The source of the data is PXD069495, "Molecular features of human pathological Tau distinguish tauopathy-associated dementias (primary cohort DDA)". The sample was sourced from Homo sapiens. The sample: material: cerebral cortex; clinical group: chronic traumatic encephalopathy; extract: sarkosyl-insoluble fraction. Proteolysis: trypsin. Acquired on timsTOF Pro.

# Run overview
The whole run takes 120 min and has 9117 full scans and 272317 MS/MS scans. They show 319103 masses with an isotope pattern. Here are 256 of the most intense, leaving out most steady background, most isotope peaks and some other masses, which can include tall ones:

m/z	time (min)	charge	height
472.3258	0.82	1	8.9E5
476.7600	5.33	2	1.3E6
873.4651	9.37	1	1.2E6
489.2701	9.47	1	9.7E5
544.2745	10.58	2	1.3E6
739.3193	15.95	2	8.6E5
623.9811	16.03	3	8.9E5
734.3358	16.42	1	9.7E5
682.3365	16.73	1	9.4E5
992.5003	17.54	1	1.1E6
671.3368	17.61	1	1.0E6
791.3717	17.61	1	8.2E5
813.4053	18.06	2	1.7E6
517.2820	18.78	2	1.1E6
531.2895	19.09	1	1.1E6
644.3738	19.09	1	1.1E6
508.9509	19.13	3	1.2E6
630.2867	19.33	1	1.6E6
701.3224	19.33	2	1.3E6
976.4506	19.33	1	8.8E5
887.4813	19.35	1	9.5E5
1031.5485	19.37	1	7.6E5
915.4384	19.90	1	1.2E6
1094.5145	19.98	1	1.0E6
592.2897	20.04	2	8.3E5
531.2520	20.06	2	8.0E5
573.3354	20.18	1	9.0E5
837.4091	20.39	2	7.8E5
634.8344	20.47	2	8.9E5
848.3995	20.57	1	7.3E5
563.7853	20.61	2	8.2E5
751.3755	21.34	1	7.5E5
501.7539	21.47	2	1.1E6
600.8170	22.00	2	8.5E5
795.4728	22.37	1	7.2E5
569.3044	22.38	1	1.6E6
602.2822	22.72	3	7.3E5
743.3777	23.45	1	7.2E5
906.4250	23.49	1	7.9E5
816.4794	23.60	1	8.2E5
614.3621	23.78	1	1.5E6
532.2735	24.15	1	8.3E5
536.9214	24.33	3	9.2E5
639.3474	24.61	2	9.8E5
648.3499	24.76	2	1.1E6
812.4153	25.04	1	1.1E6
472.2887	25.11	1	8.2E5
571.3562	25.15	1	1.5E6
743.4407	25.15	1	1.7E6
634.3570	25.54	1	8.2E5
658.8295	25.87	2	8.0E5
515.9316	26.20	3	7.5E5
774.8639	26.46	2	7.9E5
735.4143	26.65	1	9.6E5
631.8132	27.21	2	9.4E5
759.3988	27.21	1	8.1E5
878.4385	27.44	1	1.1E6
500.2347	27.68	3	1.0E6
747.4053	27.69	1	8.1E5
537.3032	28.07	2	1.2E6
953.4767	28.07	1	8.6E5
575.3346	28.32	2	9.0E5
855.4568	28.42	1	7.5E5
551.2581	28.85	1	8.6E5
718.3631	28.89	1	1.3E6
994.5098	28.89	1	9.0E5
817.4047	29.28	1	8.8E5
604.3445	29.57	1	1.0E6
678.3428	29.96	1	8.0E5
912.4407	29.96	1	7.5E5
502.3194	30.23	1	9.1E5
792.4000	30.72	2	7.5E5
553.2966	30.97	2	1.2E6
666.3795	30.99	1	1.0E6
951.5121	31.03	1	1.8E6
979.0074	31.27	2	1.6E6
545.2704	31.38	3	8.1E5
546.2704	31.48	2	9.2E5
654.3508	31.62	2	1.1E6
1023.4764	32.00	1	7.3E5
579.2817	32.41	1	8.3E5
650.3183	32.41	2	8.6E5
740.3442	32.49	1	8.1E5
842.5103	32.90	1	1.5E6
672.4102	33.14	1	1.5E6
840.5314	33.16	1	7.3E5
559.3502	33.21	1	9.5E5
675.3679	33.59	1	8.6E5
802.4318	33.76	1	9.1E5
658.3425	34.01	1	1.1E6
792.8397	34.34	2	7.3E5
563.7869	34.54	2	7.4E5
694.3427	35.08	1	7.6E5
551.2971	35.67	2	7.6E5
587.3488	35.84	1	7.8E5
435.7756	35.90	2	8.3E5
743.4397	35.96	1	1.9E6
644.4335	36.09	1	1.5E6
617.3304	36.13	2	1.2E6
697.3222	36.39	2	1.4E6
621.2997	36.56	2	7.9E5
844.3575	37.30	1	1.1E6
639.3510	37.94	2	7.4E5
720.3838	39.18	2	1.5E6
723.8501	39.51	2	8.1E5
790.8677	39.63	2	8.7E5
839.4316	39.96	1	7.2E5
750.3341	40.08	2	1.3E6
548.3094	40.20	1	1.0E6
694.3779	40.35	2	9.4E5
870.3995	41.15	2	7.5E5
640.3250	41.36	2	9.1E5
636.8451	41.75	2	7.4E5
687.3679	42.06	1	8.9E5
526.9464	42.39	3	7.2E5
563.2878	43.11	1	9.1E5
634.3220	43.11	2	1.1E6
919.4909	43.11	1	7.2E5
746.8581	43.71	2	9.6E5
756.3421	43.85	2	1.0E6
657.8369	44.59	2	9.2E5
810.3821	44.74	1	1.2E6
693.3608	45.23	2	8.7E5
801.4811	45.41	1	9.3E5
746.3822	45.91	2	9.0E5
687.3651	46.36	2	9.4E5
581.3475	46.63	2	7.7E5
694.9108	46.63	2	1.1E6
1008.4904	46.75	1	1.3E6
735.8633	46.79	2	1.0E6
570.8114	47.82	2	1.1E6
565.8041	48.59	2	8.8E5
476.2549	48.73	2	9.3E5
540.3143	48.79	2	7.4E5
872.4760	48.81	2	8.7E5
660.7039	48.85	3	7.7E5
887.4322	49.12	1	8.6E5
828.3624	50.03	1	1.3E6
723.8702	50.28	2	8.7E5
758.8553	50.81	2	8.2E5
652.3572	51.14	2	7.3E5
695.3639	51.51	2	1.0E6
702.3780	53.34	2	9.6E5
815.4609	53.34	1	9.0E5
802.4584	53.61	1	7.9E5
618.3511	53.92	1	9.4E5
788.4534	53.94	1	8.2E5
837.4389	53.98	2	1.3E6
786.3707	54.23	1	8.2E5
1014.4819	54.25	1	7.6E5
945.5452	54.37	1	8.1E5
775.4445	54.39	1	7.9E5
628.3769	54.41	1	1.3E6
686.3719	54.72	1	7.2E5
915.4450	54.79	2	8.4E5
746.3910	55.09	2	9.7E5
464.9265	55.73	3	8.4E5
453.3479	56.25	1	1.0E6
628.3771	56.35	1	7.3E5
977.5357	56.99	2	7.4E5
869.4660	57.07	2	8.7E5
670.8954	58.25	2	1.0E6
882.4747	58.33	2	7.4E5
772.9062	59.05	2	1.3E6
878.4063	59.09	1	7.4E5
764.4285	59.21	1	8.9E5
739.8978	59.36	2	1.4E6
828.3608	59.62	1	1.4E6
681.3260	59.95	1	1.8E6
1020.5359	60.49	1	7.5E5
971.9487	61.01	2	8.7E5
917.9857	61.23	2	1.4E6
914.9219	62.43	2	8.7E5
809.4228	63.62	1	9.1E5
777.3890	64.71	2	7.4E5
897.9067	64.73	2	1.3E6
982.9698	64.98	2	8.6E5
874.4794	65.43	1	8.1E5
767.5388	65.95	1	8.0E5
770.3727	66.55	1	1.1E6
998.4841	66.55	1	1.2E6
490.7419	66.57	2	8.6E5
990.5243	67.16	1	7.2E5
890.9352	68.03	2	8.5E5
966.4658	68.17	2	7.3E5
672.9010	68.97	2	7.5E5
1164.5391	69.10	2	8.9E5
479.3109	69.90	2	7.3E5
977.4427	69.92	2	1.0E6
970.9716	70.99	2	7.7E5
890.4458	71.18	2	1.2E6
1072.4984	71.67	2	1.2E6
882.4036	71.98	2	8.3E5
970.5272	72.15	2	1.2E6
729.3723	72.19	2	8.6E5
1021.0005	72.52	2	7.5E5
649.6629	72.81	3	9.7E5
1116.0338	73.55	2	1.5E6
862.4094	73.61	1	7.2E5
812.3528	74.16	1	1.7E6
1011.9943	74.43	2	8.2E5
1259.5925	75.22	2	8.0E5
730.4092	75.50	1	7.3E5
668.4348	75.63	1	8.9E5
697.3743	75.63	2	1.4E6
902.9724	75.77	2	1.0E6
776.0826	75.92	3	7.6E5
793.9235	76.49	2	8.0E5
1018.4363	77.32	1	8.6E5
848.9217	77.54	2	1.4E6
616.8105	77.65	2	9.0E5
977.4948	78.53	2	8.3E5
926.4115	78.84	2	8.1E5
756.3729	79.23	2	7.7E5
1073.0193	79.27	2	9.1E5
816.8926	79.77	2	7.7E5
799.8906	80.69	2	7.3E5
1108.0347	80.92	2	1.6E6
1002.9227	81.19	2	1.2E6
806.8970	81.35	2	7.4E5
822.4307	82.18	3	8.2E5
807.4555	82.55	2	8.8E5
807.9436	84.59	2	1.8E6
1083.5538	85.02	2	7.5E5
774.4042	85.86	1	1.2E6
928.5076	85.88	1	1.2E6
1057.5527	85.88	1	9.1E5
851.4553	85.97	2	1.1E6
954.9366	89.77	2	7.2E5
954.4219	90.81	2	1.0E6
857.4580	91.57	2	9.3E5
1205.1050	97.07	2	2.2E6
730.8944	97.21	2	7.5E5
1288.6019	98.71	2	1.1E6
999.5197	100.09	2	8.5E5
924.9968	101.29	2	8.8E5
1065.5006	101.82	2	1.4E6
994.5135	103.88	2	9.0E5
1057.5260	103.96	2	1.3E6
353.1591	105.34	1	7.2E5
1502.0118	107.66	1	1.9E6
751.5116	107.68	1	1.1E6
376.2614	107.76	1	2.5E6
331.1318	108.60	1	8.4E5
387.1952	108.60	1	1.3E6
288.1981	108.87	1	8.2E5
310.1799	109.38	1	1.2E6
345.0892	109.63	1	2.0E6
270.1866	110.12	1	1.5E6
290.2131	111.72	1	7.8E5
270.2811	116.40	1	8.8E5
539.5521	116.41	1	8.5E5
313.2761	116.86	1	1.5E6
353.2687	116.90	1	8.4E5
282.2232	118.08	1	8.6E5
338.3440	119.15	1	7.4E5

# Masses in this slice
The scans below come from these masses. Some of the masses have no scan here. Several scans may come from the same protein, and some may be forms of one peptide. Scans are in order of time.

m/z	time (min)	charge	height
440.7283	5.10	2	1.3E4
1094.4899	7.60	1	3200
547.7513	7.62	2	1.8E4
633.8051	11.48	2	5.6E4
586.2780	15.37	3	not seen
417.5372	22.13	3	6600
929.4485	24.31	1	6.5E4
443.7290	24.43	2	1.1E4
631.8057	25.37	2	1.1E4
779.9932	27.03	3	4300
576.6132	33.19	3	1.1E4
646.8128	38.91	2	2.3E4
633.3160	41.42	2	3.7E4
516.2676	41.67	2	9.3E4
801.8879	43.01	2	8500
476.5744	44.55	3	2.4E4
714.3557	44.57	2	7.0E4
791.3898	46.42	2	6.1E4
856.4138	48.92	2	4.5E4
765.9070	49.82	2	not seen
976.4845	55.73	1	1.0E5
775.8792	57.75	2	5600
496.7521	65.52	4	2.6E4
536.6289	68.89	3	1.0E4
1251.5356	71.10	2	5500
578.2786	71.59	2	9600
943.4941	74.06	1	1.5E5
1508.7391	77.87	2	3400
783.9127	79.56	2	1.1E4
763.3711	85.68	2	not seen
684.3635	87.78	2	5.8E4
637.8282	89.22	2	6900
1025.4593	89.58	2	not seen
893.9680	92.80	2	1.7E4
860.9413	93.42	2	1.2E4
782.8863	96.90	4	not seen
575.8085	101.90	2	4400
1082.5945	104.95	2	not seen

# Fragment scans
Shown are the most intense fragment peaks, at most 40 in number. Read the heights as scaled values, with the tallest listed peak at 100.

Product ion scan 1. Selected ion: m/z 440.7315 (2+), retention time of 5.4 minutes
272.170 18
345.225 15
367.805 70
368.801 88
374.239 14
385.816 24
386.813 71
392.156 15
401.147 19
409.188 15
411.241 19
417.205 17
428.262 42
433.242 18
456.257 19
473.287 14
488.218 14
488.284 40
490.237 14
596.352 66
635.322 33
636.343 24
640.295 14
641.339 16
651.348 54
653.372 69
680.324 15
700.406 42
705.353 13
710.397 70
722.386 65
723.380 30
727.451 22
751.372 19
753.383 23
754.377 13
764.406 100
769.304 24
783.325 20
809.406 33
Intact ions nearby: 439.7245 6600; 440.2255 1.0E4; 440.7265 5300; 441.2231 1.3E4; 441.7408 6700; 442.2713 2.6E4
Peak annotations: 374.24 is y3 +NLK, 488.28 is y4 +N, 651.35 is y5 +Y, 722.39 is y6 +A, 705.35 is y6-17
Best hit: ASAYNNLK
Reliability: 95%
From: V-type proton ATPase subunit C 1 (ATP6V1C1, P21283)

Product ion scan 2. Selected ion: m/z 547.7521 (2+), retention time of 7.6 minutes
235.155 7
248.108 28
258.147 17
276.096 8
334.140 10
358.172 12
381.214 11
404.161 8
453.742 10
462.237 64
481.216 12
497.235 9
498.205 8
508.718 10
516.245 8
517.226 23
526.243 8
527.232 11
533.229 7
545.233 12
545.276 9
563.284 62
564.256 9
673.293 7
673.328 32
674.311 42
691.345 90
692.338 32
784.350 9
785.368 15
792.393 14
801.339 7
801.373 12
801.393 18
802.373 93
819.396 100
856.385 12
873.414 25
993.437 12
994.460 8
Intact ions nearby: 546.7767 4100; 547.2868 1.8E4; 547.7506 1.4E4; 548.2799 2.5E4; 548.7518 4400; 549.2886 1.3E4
Peak annotations: 462.24 is y3 +WEK, 563.28 is y4 +T, 691.35 is y5 +Q, 819.40 is y6 +Q, 993.44 is y7 +C[Propionamide], 497.24 is y7(2+), 276.10 is b2 +TC[Propionamide], 404.16 is b3 +Q, 258.15 is y2-18, 545.28 is y4-18, 673.33 is y5-18, 674.31 is y5-17, 801.39 is y6-18, 802.37 is y6-17, 801.34 is b6-18, 248.11 is a2, 358.17 is int(QQT), 545.23 is int(QTWE)
Best hit: TC[Propionamide]QQTWEK
Reliability: 99%
From: V-type proton ATPase subunit C 1 (ATP6V1C1, P21283)

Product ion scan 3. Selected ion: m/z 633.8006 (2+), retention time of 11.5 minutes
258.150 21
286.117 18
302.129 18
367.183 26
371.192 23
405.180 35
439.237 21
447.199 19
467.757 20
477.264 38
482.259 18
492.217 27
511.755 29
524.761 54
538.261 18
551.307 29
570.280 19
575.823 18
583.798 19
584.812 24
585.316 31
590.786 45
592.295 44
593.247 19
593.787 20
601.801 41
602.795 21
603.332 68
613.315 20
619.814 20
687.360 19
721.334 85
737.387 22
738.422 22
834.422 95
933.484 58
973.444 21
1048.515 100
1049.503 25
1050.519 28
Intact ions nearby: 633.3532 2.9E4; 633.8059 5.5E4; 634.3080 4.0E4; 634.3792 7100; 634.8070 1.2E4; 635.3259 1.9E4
Peak annotations: 477.26 is y4, 592.30 is y5 +D, 721.33 is y6 +E, 834.42 is y7 +L, 933.48 is y8 +V, 1048.52 is y9 +D, 524.76 is y9(2+), 482.26 is b5-64, 601.80 is parent-64(2+)
Best hit: M[Oxidation]ADVLEDSKDK
Reliability: 99%
From: V-type proton ATPase subunit C 1 (ATP6V1C1, P21283)

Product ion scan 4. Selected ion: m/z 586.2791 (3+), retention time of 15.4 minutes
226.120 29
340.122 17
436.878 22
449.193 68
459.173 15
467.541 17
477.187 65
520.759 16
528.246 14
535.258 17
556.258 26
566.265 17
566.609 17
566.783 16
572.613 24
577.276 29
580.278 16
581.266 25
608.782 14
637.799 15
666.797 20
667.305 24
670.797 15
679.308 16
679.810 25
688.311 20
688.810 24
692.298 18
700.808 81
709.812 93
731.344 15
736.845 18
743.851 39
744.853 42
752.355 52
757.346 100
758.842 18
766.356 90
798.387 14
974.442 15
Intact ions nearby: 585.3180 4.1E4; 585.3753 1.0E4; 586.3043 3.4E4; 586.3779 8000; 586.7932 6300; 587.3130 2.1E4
Peak annotations: 667.31 is y12(2+), 766.36 is y14(2+) +PT, 577.28 is b6, 731.34 is b8 +PG, 581.27 is y10-18(2+), 700.81 is b14-18(2+), 580.28 is parent-17(3+)
Best hit: HSPTGPPGFPRDGDYR picked at isotope +1
Reliability: 30%
Other contenders: DYSEADGLSERTTPSK picked at isotope +1 5%
More than one sequence is compatible with the scan.
From: RNA-binding protein 10 (RBM10, P98175), if the peptide is right

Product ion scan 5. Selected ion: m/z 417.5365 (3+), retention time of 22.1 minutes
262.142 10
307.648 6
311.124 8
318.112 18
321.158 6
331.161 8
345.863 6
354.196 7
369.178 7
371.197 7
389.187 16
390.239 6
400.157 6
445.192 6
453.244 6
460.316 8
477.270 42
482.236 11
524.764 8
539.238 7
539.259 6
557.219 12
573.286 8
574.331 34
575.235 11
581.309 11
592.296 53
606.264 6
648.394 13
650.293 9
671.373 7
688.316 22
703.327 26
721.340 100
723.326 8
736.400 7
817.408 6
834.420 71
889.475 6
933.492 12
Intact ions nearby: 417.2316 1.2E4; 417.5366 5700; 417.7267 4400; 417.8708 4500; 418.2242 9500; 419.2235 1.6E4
Relative to scan 3, this peptide measures about 16.00 Da lighter. The peaks in common include scan 3's y4, y5, y6, y7, y8 and y9(2+).
Peak annotations: 262.14 is y2 +DK, 390.24 is y3 +K, 477.27 is y4 +S, 592.30 is y5 +D, 721.34 is y6 +E, 834.42 is y7 +L, 933.49 is y8 +V, 524.76 is y9(2+) +D, 318.11 is b3 +MAD, 703.33 is y6-18, 331.16 is int(DSK), 445.19 is int(LEDS)
Best hit: MADVLEDSKDK
Reliability: 99%
From: V-type proton ATPase subunit C 1 (ATP6V1C1, P21283)

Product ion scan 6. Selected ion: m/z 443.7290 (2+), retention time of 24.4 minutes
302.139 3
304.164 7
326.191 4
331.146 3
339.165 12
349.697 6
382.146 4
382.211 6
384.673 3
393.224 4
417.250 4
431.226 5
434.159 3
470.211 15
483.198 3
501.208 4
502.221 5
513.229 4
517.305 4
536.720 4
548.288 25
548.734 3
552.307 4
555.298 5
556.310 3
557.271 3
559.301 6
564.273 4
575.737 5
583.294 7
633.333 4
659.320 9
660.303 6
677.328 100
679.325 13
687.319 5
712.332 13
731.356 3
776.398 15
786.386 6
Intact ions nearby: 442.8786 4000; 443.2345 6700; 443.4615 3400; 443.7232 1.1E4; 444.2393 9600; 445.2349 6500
Peak annotations: nothing assigned
Best hit: none found

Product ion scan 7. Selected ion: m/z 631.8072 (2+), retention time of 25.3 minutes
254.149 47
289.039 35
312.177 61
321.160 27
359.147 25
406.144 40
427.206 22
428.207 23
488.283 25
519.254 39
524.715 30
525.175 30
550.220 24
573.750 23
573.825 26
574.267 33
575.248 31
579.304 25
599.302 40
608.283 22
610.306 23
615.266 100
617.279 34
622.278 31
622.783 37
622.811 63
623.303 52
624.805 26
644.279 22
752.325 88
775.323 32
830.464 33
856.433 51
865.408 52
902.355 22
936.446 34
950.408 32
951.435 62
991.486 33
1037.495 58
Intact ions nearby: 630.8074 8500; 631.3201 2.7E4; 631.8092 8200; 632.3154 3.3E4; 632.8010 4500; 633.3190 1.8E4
Peak annotations: 312.18 is y2 +HR, 427.21 is y3 +D, 615.27 is y5 +GM, 752.33 is y6 +H, 865.41 is y7 +L, 936.45 is y8 +A, 1037.50 is y9 +T, 519.25 is y9(2+), 951.44 is b9
Best hit: PQTALHGMDHR
Reliability: 99%
From: IQ motif and SEC7 domain-containing protein 1 (IQSEC1, Q6DN90)

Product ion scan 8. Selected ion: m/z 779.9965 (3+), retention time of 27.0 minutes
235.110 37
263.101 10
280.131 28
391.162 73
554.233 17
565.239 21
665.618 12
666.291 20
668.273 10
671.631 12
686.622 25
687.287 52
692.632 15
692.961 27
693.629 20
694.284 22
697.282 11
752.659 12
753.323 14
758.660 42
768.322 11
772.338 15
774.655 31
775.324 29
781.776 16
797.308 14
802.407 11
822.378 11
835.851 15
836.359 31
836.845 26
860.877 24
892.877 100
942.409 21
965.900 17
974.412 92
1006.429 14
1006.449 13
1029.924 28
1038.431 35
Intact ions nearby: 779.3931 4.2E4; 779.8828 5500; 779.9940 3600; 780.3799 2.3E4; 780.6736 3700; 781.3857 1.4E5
Peak annotations: 565.24 is y4, 694.28 is y5 +E, 822.38 is y6 +K, 835.85 is y13(2+), 892.88 is y14(2+) +N, 974.41 is y15(2+) +Y, 1038.43 is y16(2+) +Q, 263.10 is b2 +DF, 391.16 is b3 +Q, 554.23 is b4 +Y, 668.27 is b5 +N, 797.31 is b6 +E, 860.88 is y14-64(2+), 942.41 is y15-64(2+), 965.90 is y15-17(2+), 1029.92 is y16-17(2+), 235.11 is a2, 758.66 is parent-64(3+)
Best hit: DFQYNEEEM[Oxidation]KADKEEM[Oxidation]NR
Reliability: 90%
From: V-type proton ATPase subunit C 1 (ATP6V1C1, P21283)

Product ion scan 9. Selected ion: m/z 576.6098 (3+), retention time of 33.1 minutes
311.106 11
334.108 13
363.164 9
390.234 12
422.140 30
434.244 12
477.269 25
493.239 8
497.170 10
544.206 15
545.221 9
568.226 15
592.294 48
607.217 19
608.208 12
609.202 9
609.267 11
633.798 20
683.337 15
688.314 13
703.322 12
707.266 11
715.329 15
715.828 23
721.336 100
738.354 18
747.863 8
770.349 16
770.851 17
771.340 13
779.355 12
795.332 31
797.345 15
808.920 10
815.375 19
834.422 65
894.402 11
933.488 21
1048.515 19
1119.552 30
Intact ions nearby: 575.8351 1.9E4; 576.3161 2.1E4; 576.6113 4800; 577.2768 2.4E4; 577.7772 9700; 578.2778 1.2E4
Against scan 3, this peptide measures about 461.22 Da heavier. The peaks in common include scan 3's y4, y5, y6, y7, y8 and y9.
Peak annotations: 390.23 is y3 +KDK, 477.27 is y4 +S, 592.29 is y5 +D, 721.34 is y6 +E, 834.42 is y7 +L, 933.49 is y8 +V, 1048.52 is y9 +D, 1119.55 is y10 +A, 633.80 is y11(2+) +M[Oxidation], 715.33 is y12(2+) +Y, 779.36 is y13(2+) +Q, 609.27 is b5, 795.33 is b7 +AD, 894.40 is b8 +V, 703.32 is y6-18, 770.35 is y13-18(2+), 770.85 is y13-17(2+), 311.11 is int(YM[Oxidation]), 334.11 is int(M[Oxidation]AD), 363.16 is int(AQY), 497.17 is int(YM[Oxidation]AD), 715.83 is y12(2+) isotope
Best hit: VAQYM[Oxidation]ADVLEDSKDK
Reliability: 99%
From: V-type proton ATPase subunit C 1 (ATP6V1C1, P21283)

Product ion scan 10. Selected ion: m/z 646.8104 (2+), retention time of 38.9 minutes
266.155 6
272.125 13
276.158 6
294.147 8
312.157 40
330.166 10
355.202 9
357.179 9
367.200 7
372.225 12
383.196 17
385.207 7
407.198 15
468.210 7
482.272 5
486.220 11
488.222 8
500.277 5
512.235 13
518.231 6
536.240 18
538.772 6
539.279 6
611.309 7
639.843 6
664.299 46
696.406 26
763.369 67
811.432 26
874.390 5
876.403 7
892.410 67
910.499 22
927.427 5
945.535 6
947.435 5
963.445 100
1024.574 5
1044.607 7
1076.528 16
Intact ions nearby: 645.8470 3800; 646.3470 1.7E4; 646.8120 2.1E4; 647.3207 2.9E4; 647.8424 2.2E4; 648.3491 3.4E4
Peak annotations: 276.16 is y2 +EK, 407.20 is y3 +M, 536.24 is y4 +E, 664.30 is y5 +Q, 763.37 is y6 +V, 892.41 is y7 +E, 963.45 is y8 +A, 1076.53 is y9 +I, 538.77 is y9(2+), 330.17 is b3 +ESI, 518.23 is y4-18, 874.39 is y7-18, 312.16 is b3-18, 383.20 is b4-18, 512.24 is b5-18, 611.31 is b6-18, 357.18 is int(EVQ), 486.22 is int(EVQE), 488.22 is int(VQEM), 539.28 is y9(2+) isotope
Best hit: ESIAEVQEMEK
Reliability: 99%
From: IQ motif and SEC7 domain-containing protein 1 (IQSEC1, Q6DN90) (or a close relative)

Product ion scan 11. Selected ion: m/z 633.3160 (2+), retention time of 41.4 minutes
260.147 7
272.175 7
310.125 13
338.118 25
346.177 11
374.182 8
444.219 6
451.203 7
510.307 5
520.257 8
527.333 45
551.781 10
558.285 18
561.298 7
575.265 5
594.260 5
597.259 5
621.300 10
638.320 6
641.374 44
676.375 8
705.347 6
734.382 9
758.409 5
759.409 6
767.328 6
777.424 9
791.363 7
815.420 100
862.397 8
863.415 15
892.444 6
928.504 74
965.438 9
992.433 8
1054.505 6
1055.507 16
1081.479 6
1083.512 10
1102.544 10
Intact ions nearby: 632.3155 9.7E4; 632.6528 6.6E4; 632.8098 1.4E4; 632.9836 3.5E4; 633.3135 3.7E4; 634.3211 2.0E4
Peak annotations: 527.33 is y5, 641.37 is y6 +N, 815.42 is y7 +C[Propionamide], 928.50 is y8 +I, 1102.54 is y9 +C[Propionamide], 551.78 is y9(2+), 338.12 is b2 +YC[Propionamide], 451.20 is b3 +I, 992.43 is b8, 510.31 is y5-17, 310.13 is a2
Best hit: YC[Propionamide]IC[Propionamide]NPGVVR
Reliability: 99%
From: IQ motif and SEC7 domain-containing protein 1 (IQSEC1, Q6DN90)

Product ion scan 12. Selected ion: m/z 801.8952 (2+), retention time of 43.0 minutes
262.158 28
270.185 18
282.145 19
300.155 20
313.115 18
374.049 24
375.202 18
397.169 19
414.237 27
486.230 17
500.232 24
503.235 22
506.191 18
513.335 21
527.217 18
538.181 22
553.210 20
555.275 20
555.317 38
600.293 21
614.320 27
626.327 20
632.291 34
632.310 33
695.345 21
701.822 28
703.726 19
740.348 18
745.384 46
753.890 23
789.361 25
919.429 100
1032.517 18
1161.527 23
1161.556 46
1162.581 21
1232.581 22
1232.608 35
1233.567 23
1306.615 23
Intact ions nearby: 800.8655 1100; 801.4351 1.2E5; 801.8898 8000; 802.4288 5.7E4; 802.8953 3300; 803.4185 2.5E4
Peak annotations: 375.20 is y3 +NNK, 632.29 is y5 +EQ, 745.38 is y6 +L, 919.43 is y7 +C[Propionamide], 1032.52 is y8 +L, 1161.56 is y9 +E, 1232.58 is y10 +A, 300.16 is b3 +AVE, 486.23 is y4-17, 282.15 is b3-18
Best hit: AVEAAELC[Propionamide]LEQNNK
Reliability: 99%
From: Uroporphyrinogen-III synthase (Mgu, P10746)

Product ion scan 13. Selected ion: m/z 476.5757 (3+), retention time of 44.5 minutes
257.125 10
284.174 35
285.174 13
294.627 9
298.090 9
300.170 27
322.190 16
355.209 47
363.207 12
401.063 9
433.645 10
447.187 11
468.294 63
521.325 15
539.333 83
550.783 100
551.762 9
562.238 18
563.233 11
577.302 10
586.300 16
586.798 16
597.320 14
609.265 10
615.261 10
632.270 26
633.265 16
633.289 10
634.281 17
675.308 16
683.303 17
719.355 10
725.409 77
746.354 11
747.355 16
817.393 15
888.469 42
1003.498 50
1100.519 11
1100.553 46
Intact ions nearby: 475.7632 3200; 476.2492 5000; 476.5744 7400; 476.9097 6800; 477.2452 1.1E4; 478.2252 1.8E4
Peak annotations: 284.17 is y2 +HK, 355.21 is y3 +A, 468.29 is y4 +L, 539.33 is y5 +A, 725.41 is y6 +W, 363.21 is y6(2+), 888.47 is y7 +Y, 1003.50 is y8 +D, 1100.55 is y9 +P, 550.78 is y9(2+), 586.30 is y10(2+) +A, 257.13 is b4, 577.30 is y10-18(2+), 322.19 is int(LAH), 447.19 is int(APDY), 633.27 is int(PDYWA), 746.35 is int(PDYWAL), 586.80 is y10(2+) isotope
Best hit: AGGAAPDYWALAHK
Reliability: 99%
From: IQ motif and SEC7 domain-containing protein 1 (IQSEC1, Q6DN90)

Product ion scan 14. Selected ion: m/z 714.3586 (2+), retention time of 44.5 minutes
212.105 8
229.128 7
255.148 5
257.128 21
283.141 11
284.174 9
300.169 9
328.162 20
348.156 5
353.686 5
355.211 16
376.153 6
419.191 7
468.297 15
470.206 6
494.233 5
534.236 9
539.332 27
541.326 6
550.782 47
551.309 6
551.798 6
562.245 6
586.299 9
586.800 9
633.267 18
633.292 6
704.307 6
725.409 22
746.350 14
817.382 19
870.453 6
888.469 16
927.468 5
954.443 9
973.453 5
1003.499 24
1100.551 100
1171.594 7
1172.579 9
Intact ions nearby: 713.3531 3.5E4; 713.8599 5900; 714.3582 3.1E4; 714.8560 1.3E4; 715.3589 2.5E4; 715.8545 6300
The same neutral mass as scan 13, in a different charge state and at about the same time. Recurring here: scan 13's y4, y5, y6, y7, y8, y9, y9(2+) and y10(2+).
Peak annotations: 284.17 is y2 +HK, 355.21 is y3 +A, 468.30 is y4 +L, 539.33 is y5 +A, 725.41 is y6 +W, 888.47 is y7 +Y, 1003.50 is y8 +D, 1100.55 is y9 +P, 550.78 is y9(2+), 1171.59 is y10 +A, 586.30 is y10(2+), 257.13 is b4, 328.16 is b5 +A, 229.13 is a4, 300.17 is a5, 376.15 is int(PDY), 633.27 is int(PDYWA), 746.35 is int(PDYWAL), 586.80 is y10(2+) isotope
Best hit: AGGAAPDYWALAHK
Reliability: 99%
From: IQ motif and SEC7 domain-containing protein 1 (IQSEC1, Q6DN90)

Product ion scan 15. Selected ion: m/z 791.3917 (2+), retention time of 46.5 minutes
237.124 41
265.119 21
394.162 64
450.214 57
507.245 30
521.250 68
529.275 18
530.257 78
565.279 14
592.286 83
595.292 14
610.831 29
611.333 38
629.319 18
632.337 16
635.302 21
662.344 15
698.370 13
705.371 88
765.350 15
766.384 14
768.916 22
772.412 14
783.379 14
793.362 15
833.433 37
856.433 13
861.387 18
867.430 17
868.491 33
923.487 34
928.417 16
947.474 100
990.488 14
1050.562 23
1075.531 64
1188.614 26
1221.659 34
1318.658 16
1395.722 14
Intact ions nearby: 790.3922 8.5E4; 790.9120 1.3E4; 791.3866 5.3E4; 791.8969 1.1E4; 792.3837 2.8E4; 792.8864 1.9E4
Peak annotations: 450.21 is y3 +C[Propionamide]TR, 521.25 is y4 +A, 592.29 is y5 +A, 705.37 is y6 +L, 833.43 is y7 +Q, 947.47 is y8 +N, 1075.53 is y9 +Q, 1188.61 is y10 +L, 265.12 is b2 +TY, 394.16 is b3 +E, 507.25 is b4 +L, 635.30 is b5 +Q, 990.49 is b8 +NQL, 237.12 is a2
Best hit: TYELQNQLAAC[Propionamide]TR
Reliability: 99%
From: Fibronectin type III and SPRY domain-containing protein 1 (FSD1, Q9BTV5)

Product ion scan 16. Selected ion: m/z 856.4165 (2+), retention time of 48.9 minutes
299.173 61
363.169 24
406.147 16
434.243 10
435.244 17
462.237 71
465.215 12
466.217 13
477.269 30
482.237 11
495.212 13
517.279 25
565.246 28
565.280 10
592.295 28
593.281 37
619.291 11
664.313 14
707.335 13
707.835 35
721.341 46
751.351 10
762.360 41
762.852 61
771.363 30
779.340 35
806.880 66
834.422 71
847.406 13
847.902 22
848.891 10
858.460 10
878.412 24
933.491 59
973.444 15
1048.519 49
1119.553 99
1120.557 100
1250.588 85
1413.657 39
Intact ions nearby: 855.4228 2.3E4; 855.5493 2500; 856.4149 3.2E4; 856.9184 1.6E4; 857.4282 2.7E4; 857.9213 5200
Relative to scan 9, this peptide measures about 15.99 Da lighter. The peaks in common include scan 9's y4, y5, y6, y7, y8, y9 and y10. Moved by the same mass, divided by the ion's charge: that scan's b5 to 593.28, b7 to 779.34, b8 to 878.41, y12(2+) to 707.34, y13(2+) to 771.36.
Peak annotations: 477.27 is y4, 592.30 is y5 +D, 721.34 is y6 +E, 834.42 is y7 +L, 933.49 is y8 +V, 1048.52 is y9 +D, 1119.55 is y10 +A, 1250.59 is y11 +M, 1413.66 is y12 +Y, 707.34 is y12(2+), 771.36 is y13(2+) +Q, 806.88 is y14(2+) +A, 299.17 is b3 +VAQ, 462.24 is b4 +Y, 593.28 is b5 +M, 664.31 is b6 +A, 779.34 is b7 +D, 878.41 is b8 +V, 762.36 is y13-18(2+), 762.85 is y13-17(2+), 434.24 is a4, 565.28 is a5, 751.35 is a7, 847.41 is parent-18(2+), 847.90 is parent-17(2+), 363.17 is int(AQY), 1120.56 is y10 isotope
Best hit: VAQYMADVLEDSKDK
Reliability: 99%
From: V-type proton ATPase subunit C 1 (ATP6V1C1, P21283)

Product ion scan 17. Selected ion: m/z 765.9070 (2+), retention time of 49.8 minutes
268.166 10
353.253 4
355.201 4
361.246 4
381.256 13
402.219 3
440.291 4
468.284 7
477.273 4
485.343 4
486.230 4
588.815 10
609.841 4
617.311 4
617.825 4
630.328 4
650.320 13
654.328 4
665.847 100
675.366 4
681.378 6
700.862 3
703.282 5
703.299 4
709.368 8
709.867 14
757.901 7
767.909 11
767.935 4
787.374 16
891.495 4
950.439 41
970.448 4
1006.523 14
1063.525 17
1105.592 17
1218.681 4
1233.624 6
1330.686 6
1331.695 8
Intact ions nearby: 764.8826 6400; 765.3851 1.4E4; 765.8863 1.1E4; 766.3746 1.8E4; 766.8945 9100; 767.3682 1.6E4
Peak annotations: 361.25 is y3 +LTK, 650.32 is y5 +C[Propionamide]D, 787.37 is y6 +H, 950.44 is y7 +Y, 1063.53 is y8 +I, 588.82 is y9(2+) +I, 1233.62 is y10 +G, 617.31 is y10(2+), 1330.69 is y11 +P, 665.85 is y11(2+), 709.37 is y12(2+) +S, 355.20 is b4, 468.28 is b5 +I, 440.29 is a5, 268.17 is int(PGI), 681.38 is int(PGIIYH), 1331.70 is y11 isotope
Best hit: LSPGIIYHC[Propionamide]DLTK
Reliability: 99%
From: Prolyl endopeptidase (PREP, P48147)

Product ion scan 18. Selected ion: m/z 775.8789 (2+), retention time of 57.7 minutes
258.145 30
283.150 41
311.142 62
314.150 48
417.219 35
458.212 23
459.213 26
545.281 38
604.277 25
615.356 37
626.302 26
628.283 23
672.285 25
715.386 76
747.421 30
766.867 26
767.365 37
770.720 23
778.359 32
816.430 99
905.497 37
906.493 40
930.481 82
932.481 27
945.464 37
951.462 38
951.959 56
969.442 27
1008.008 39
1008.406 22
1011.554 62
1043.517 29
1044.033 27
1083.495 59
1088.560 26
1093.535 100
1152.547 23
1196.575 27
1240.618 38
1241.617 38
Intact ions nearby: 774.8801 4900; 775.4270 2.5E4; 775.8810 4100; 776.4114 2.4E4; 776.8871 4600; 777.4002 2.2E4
Peak annotations: 417.22 is y3 +NQR, 545.28 is y4 +Q, 715.39 is y6 +GL, 816.43 is y7 +T, 930.48 is y8 +N, 1093.54 is y9 +Y, 1240.62 is y10 +F, 311.14 is b2 +FY, 458.21 is b3 +F, 766.87 is parent-18(2+), 767.37 is parent-17(2+), 1241.62 is y10 isotope
Best hit: FYFYNTGLQNQR
Reliability: 99%
From: Prolyl endopeptidase (PREP, P48147)

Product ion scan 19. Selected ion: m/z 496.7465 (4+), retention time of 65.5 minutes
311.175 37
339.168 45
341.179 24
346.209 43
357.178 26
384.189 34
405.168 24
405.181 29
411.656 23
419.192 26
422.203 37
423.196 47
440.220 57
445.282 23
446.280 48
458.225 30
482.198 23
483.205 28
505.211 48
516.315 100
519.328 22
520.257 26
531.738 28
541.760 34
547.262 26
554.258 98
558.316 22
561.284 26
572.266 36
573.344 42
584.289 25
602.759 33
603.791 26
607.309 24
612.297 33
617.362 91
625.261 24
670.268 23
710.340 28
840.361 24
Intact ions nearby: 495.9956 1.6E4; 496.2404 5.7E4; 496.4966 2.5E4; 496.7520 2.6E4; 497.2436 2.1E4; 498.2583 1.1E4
Peak annotations: nothing assigned
Best hit: no confident match

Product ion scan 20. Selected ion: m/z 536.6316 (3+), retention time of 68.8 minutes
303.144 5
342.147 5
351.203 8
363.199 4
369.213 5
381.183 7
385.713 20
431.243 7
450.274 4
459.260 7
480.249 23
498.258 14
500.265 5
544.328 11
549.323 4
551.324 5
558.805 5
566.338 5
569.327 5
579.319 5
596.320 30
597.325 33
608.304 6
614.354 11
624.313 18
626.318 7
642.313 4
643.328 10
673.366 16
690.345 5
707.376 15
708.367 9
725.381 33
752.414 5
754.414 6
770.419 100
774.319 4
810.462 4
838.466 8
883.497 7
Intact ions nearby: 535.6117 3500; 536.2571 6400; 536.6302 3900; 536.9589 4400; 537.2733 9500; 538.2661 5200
Peak annotations: 725.38 is y6, 363.20 is y6(2+), 838.47 is y7 +I, 770.42 is b7, 385.71 is b7(2+), 883.50 is b8 +I, 752.41 is b7-18
Best hit: RLSIEGNIGLHC[Propionamide]PK
Reliability: 50%
From: Isoform 6 of Deoxyguanosine kinase, mitochondrial (DGUOK, Q16854-6), if the peptide is right

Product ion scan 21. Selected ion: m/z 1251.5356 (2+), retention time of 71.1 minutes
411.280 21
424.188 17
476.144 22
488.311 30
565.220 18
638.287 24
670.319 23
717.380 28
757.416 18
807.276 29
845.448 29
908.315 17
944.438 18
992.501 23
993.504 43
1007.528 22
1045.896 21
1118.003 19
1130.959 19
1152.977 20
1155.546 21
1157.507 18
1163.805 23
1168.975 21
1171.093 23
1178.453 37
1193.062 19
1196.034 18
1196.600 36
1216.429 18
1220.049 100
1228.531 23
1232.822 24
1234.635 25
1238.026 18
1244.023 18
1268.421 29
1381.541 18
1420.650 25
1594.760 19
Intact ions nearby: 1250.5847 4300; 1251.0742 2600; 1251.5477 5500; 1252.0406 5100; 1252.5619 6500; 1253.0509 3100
Peak annotations: 488.31 is y4, 717.38 is y6 +ND, 845.45 is y7 +Q, 992.50 is y8 +F, 1234.64 is y10 +LE, 1594.76 is y13 +C[Propionamide]GE, 807.28 is b8, 908.32 is b9 +T, 1268.42 is b12 +C[Propionamide]GE, 1381.54 is b13 +L, 1157.51 is y19-17(2+)
Best hit: GGGEDFEDTC[Propionamide]GELEFQNDEIVK
Reliability: 90%
From: Sodium/calcium exchanger 1 (SLC8A1, P32418)

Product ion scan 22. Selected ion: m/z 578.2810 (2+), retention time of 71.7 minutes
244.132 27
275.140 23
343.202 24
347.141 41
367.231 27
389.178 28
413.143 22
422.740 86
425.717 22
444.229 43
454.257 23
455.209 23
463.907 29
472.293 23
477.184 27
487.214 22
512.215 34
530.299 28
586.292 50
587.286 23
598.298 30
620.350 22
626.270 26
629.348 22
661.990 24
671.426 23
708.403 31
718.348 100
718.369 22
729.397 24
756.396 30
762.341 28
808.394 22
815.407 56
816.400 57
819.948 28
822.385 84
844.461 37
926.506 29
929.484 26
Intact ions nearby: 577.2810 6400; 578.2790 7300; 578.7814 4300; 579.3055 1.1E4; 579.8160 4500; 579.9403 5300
Peak annotations: 512.22 is y4, 626.27 is y5 +N, 822.39 is y7 +PV, 530.30 is b5, 347.14 is y3-18
Best hit: YGLPVNFQAM[Oxidation]
Reliability: 50%
From: V-type proton ATPase subunit C 1 (ATP6V1C1, P21283), if the peptide is right

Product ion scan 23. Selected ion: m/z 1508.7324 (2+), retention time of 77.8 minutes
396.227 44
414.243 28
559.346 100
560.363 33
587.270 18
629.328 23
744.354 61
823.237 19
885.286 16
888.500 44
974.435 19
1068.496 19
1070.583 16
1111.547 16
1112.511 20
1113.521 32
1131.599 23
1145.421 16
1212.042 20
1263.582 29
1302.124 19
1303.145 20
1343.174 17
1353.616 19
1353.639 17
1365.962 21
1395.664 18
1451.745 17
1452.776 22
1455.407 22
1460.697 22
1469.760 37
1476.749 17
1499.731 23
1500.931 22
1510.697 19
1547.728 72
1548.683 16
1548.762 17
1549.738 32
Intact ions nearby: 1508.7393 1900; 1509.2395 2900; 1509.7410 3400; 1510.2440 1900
Peak annotations: 559.35 is y5, 888.50 is y8 +LSE, 1460.70 is y13, 1547.73 is y14 +S, 1302.12 is y25(2+), 629.33 is b6, 744.35 is b7 +D, 1469.76 is b15, 396.23 is b4-18, 1111.55 is b11-18, 1451.75 is b15-18, 1499.73 is parent-18(2+)
Best hit: QVSVTNDGSQLGALVSPEC[Propionamide]GDLSEPTTLK
Reliability: 90%
From: IQ motif and SEC7 domain-containing protein 1 (IQSEC1, Q6DN90)

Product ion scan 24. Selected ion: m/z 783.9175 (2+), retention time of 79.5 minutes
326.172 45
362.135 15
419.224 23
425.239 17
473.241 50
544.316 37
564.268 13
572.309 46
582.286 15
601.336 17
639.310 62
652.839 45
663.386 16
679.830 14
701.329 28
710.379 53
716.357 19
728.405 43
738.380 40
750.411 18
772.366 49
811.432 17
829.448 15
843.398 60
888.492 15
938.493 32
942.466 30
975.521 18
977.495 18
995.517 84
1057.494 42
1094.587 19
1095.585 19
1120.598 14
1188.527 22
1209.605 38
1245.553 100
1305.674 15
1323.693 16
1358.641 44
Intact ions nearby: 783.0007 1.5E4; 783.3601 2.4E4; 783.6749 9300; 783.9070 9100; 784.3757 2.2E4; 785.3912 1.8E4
Peak annotations: 419.22 is y4, 582.29 is y5 +Y, 639.31 is y6 +G, 738.38 is y7 +V, 938.49 is y9 +SI, 995.52 is y10 +G, 1094.59 is y11 +V, 1209.61 is y12 +D, 710.38 is y14(2+) +PL, 473.24 is b4, 572.31 is b5 +V, 716.36 is b7 +GS, 829.45 is b8 +I, 977.50 is y10-18, 1305.67 is y13-17, 652.84 is y13-18(2+), 811.43 is b8-18, 544.32 is a5, 326.17 is int(PLD), 425.24 is int(PLDV), 1095.59 is y11 isotope
Best hit: FPLDVGSIVGYSGQK
Reliability: 99%
From: Prolyl endopeptidase (PREP, P48147)

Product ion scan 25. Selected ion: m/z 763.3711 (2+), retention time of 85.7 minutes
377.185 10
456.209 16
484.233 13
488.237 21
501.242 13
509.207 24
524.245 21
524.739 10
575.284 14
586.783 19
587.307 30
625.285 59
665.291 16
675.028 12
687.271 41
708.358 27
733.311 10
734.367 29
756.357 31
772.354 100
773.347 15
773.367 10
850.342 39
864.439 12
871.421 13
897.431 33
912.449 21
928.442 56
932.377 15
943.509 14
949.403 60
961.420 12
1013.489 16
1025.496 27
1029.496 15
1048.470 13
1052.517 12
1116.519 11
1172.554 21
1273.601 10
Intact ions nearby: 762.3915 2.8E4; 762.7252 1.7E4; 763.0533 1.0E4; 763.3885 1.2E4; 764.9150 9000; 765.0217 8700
Peak annotations: 501.24 is y4, 1052.52 is y8, 587.31 is b5, 734.37 is b6 +F, 897.43 is b7 +Y, 1025.50 is b8 +Q, 1172.55 is b9 +F, 586.78 is b9(2+), 1273.60 is b10 +T, 456.21 is b4-18
Best hit: KDTEIFYQFTSF
Reliability: 99%
From: Prolyl endopeptidase (PREP, P48147)

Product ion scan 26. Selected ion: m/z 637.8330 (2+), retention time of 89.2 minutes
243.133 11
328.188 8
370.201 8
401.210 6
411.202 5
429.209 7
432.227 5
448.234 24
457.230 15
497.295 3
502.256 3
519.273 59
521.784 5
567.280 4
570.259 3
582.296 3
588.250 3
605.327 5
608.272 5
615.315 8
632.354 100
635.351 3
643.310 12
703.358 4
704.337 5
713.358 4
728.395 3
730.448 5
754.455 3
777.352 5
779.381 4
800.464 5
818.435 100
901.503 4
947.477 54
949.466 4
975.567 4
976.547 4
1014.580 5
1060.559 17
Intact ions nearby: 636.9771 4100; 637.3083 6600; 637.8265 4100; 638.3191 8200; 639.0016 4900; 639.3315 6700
Peak annotations: 448.23 is y3 +C[Propionamide]VR, 519.27 is y4 +A, 632.35 is y5 +I, 818.44 is y6 +W, 947.48 is y7 +E, 1060.56 is y8 +L, 328.19 is b3 +DVL, 457.23 is b4 +E, 643.31 is b5 +W, 401.21 is y6-17(2+), 521.78 is y8-18(2+), 615.32 is a5, 243.13 is int(LE)
Best hit: DVLEWIAC[Propionamide]VR
Reliability: 99%
From: Prolyl endopeptidase (PREP, P48147)

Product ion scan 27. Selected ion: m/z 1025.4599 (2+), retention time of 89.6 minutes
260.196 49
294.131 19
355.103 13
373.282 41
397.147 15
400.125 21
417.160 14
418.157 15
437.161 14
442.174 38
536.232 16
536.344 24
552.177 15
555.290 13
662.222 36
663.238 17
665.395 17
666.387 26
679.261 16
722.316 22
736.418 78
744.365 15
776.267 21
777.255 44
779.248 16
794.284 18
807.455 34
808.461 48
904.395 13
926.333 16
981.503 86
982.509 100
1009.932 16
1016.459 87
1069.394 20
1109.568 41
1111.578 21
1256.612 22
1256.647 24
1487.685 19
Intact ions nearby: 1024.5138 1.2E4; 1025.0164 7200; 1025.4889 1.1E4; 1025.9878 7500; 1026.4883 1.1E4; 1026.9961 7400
Peak annotations: 260.20 is y2 +IK, 373.28 is y3 +L, 536.34 is y4 +Y, 665.40 is y5 +E, 736.42 is y6 +A, 807.46 is y7 +A, 981.50 is y8 +C[Propionamide], 1109.57 is y9 +Q, 555.29 is y9(2+), 1256.65 is y10 +F, 904.40 is y14(2+), 417.16 is b3 +QNC[Propionamide], 679.26 is b5 +FD, 794.28 is b6 +D, 1069.39 is b8 +FQ, 400.13 is b3-17, 662.22 is b5-17, 776.27 is b6-18, 777.26 is b6-17, 1016.46 is parent-18(2+), 552.18 is int(C[Propionamide]FDD), 982.51 is y8 isotope
Best hit: QNC[Propionamide]FDDFQC[Propionamide]AAEYLIK
Reliability: 99%
From: Prolyl endopeptidase (PREP, P48147)

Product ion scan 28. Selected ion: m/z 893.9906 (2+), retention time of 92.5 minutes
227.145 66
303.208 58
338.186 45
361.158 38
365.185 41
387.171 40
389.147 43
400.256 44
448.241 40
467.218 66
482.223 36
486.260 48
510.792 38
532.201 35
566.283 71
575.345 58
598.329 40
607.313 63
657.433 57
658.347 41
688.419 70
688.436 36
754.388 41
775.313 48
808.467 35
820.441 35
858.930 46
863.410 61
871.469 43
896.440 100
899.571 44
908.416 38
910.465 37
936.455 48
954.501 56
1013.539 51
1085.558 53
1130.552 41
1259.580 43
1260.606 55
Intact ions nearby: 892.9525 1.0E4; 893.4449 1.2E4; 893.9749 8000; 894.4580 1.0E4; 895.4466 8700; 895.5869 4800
Peak annotations: nothing assigned
Best hit: unidentified

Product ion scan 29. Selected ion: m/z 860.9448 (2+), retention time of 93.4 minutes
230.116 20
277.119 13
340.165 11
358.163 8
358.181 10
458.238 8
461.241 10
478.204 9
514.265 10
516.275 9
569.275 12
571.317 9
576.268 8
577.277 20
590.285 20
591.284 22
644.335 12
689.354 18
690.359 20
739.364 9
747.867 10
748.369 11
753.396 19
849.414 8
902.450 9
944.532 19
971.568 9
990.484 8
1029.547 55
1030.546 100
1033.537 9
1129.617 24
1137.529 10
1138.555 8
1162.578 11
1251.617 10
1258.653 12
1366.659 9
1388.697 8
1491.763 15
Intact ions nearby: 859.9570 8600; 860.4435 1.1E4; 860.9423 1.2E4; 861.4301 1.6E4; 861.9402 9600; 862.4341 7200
Peak annotations: 230.12 is y2 +PN, 644.34 is b6, 1137.53 is b10, 1491.76 is b13 +LLQ, 902.45 is b8-17
Best hit: YGLPVNFQAM[Oxidation]LLQPN
Reliability: 60%
From: V-type proton ATPase subunit C 1 (ATP6V1C1, P21283), if the peptide is right

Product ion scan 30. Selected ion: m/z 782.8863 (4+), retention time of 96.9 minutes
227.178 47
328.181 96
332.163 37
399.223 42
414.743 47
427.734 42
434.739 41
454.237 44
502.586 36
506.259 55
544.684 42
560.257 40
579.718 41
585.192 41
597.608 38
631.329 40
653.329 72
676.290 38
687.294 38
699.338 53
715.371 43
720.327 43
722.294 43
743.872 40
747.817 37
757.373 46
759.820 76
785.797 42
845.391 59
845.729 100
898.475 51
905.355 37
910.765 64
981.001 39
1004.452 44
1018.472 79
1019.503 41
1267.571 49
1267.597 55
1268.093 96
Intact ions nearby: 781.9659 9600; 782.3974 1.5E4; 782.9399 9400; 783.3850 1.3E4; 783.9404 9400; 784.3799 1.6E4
Peak annotations: 757.37 is y6, 653.33 is y11(2+), 1267.60 is y21(2+), 845.39 is y21(3+), 910.77 is y23(3+) +PV, 328.18 is b3 +VLD, 399.22 is b4 +A, 845.73 is y21(3+) isotope, 1268.09 is y21(2+) isotope
Best hit: VLDAPVPDC[Propionamide]LGVHC[Propionamide]DFHQGLLSFYNAR
Reliability: 60%
From: Fibronectin type III and SPRY domain-containing protein 1 (FSD1, Q9BTV5), if the peptide is right

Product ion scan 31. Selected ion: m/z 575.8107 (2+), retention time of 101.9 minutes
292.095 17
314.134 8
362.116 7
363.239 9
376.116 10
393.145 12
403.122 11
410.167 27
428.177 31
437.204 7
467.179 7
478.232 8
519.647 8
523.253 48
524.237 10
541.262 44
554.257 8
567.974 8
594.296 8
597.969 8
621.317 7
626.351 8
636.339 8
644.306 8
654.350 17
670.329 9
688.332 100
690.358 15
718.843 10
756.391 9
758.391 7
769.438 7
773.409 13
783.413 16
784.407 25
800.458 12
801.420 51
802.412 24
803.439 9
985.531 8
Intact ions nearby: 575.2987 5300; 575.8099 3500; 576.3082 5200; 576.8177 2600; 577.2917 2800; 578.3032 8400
Peak annotations: 428.18 is b4, 541.26 is b5 +I, 688.33 is b6 +F, 801.42 is b7 +I, 985.53 is b9 +LA, 410.17 is b4-18, 523.25 is b5-18, 524.24 is b5-17, 670.33 is b6-18, 783.41 is b7-18, 314.13 is int(PDT)
Best hit: NPDTIFILAF
Reliability: 98%
From: IQ motif and SEC7 domain-containing protein 1 (IQSEC1, Q6DN90) (or a close relative)

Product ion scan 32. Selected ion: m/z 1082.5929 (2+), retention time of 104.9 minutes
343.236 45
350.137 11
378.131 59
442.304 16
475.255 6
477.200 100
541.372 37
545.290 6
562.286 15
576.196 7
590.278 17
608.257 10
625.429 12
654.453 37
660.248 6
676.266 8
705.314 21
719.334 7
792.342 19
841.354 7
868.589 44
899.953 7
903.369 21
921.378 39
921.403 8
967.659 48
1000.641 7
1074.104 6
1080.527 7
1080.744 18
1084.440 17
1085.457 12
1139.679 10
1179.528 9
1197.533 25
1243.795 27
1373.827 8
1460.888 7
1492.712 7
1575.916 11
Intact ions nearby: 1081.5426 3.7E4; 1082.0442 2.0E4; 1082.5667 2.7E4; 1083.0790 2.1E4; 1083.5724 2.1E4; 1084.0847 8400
Peak annotations: 343.24 is y3 +VPK, 442.30 is y4 +V, 541.37 is y5 +V, 654.45 is y6 +L, 868.59 is y8 +TL, 967.66 is y9 +V, 1080.74 is y10 +L, 1243.80 is y11 +Y, 378.13 is b3 +DDF, 477.20 is b4 +V, 590.28 is b5 +L, 705.31 is b6 +D, 792.34 is b7 +S, 921.38 is b8 +E, 1084.44 is b9 +Y, 1197.53 is b10 +L, 903.37 is b8-18, 1179.53 is b10-18, 1492.71 is b13-18, 350.14 is a3, 562.29 is a5, 475.26 is int(DFVL)
Best hit: DDFVLDSEYLVTLLVVVPK
Reliability: 99%
From: V-type proton ATPase subunit C 1 (ATP6V1C1, P21283)

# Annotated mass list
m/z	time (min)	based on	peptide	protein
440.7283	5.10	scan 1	ASAYNNLK	ATP6V1C1
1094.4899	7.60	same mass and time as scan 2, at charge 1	TC[Propionamide]QQTWEK	ATP6V1C1
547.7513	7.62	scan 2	TC[Propionamide]QQTWEK	ATP6V1C1
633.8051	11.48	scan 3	M[Oxidation]ADVLEDSKDK	ATP6V1C1
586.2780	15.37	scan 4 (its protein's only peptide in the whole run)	HSPTGPPGFPRDGDYR picked at isotope +1 (only a guess)	RBM10, if the peptide is right (rests on one peptide)
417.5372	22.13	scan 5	MADVLEDSKDK	ATP6V1C1
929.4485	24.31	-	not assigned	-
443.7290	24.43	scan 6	not assigned	-
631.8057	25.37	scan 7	PQTALHGMDHR	IQSEC1
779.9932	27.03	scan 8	DFQYNEEEM[Oxidation]KADKEEM[Oxidation]NR	ATP6V1C1
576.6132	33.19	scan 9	VAQYM[Oxidation]ADVLEDSKDK	ATP6V1C1
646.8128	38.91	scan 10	ESIAEVQEMEK	IQSEC1 (or a close relative)
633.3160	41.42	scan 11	YC[Propionamide]IC[Propionamide]NPGVVR	IQSEC1
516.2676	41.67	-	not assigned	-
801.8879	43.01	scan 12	AVEAAELC[Propionamide]LEQNNK	Mgu
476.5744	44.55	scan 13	AGGAAPDYWALAHK	IQSEC1
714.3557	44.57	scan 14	AGGAAPDYWALAHK	IQSEC1
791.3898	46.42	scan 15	TYELQNQLAAC[Propionamide]TR	FSD1
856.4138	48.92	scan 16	VAQYMADVLEDSKDK	ATP6V1C1
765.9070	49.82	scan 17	LSPGIIYHC[Propionamide]DLTK	PREP
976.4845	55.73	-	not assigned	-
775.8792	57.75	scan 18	FYFYNTGLQNQR	PREP
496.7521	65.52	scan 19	not assigned	-
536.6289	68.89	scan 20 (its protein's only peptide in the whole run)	RLSIEGNIGLHC[Propionamide]PK (only a guess)	DGUOK, if the peptide is right (rests on one peptide)
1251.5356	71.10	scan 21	GGGEDFEDTC[Propionamide]GELEFQNDEIVK	SLC8A1
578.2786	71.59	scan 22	YGLPVNFQAM[Oxidation] (uncertain)	ATP6V1C1, if the peptide is right
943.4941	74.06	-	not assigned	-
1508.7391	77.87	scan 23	QVSVTNDGSQLGALVSPEC[Propionamide]GDLSEPTTLK	IQSEC1
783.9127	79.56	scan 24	FPLDVGSIVGYSGQK	PREP
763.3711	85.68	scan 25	KDTEIFYQFTSF	PREP
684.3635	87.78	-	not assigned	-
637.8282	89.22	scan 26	DVLEWIAC[Propionamide]VR	PREP
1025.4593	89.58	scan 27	QNC[Propionamide]FDDFQC[Propionamide]AAEYLIK	PREP
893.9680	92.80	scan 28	not assigned	-
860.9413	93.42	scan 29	YGLPVNFQAM[Oxidation]LLQPN (uncertain)	ATP6V1C1, if the peptide is right
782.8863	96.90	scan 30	VLDAPVPDC[Propionamide]LGVHC[Propionamide]DFHQGLLSFYNAR (uncertain)	FSD1, if the peptide is right
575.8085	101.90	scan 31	NPDTIFILAF	IQSEC1 (or a close relative)
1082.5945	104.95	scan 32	DDFVLDSEYLVTLLVVVPK	ATP6V1C1

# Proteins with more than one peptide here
- Scans 1, 2, 3, 5, 8, 9, 16 and 32: 6 peptides of V-type proton ATPase subunit C 1 (ATP6V1C1, P21283). These scans cover residues 14-21, 72-86, 140-147, 173-191 and 250-267 of its 382 residues. Scans 22 and 29 may belong here too.
- Scans 7, 10, 11, 13, 14, 23 and 31: 6 peptides of IQ motif and SEC7 domain-containing protein 1 (IQSEC1, Q6DN90). These scans cover residues 196-224, 281-291, 336-349, 635-644, 648-657 and 859-869 of its 963 residues. 2 of the peptides could also come from a close relative.
- Scans 17, 18, 24, 25, 26 and 27: 6 peptides of Prolyl endopeptidase (PREP, P48147). These scans cover residues 87-98, 336-345, 375-414 and 524-539 of its 710 residues.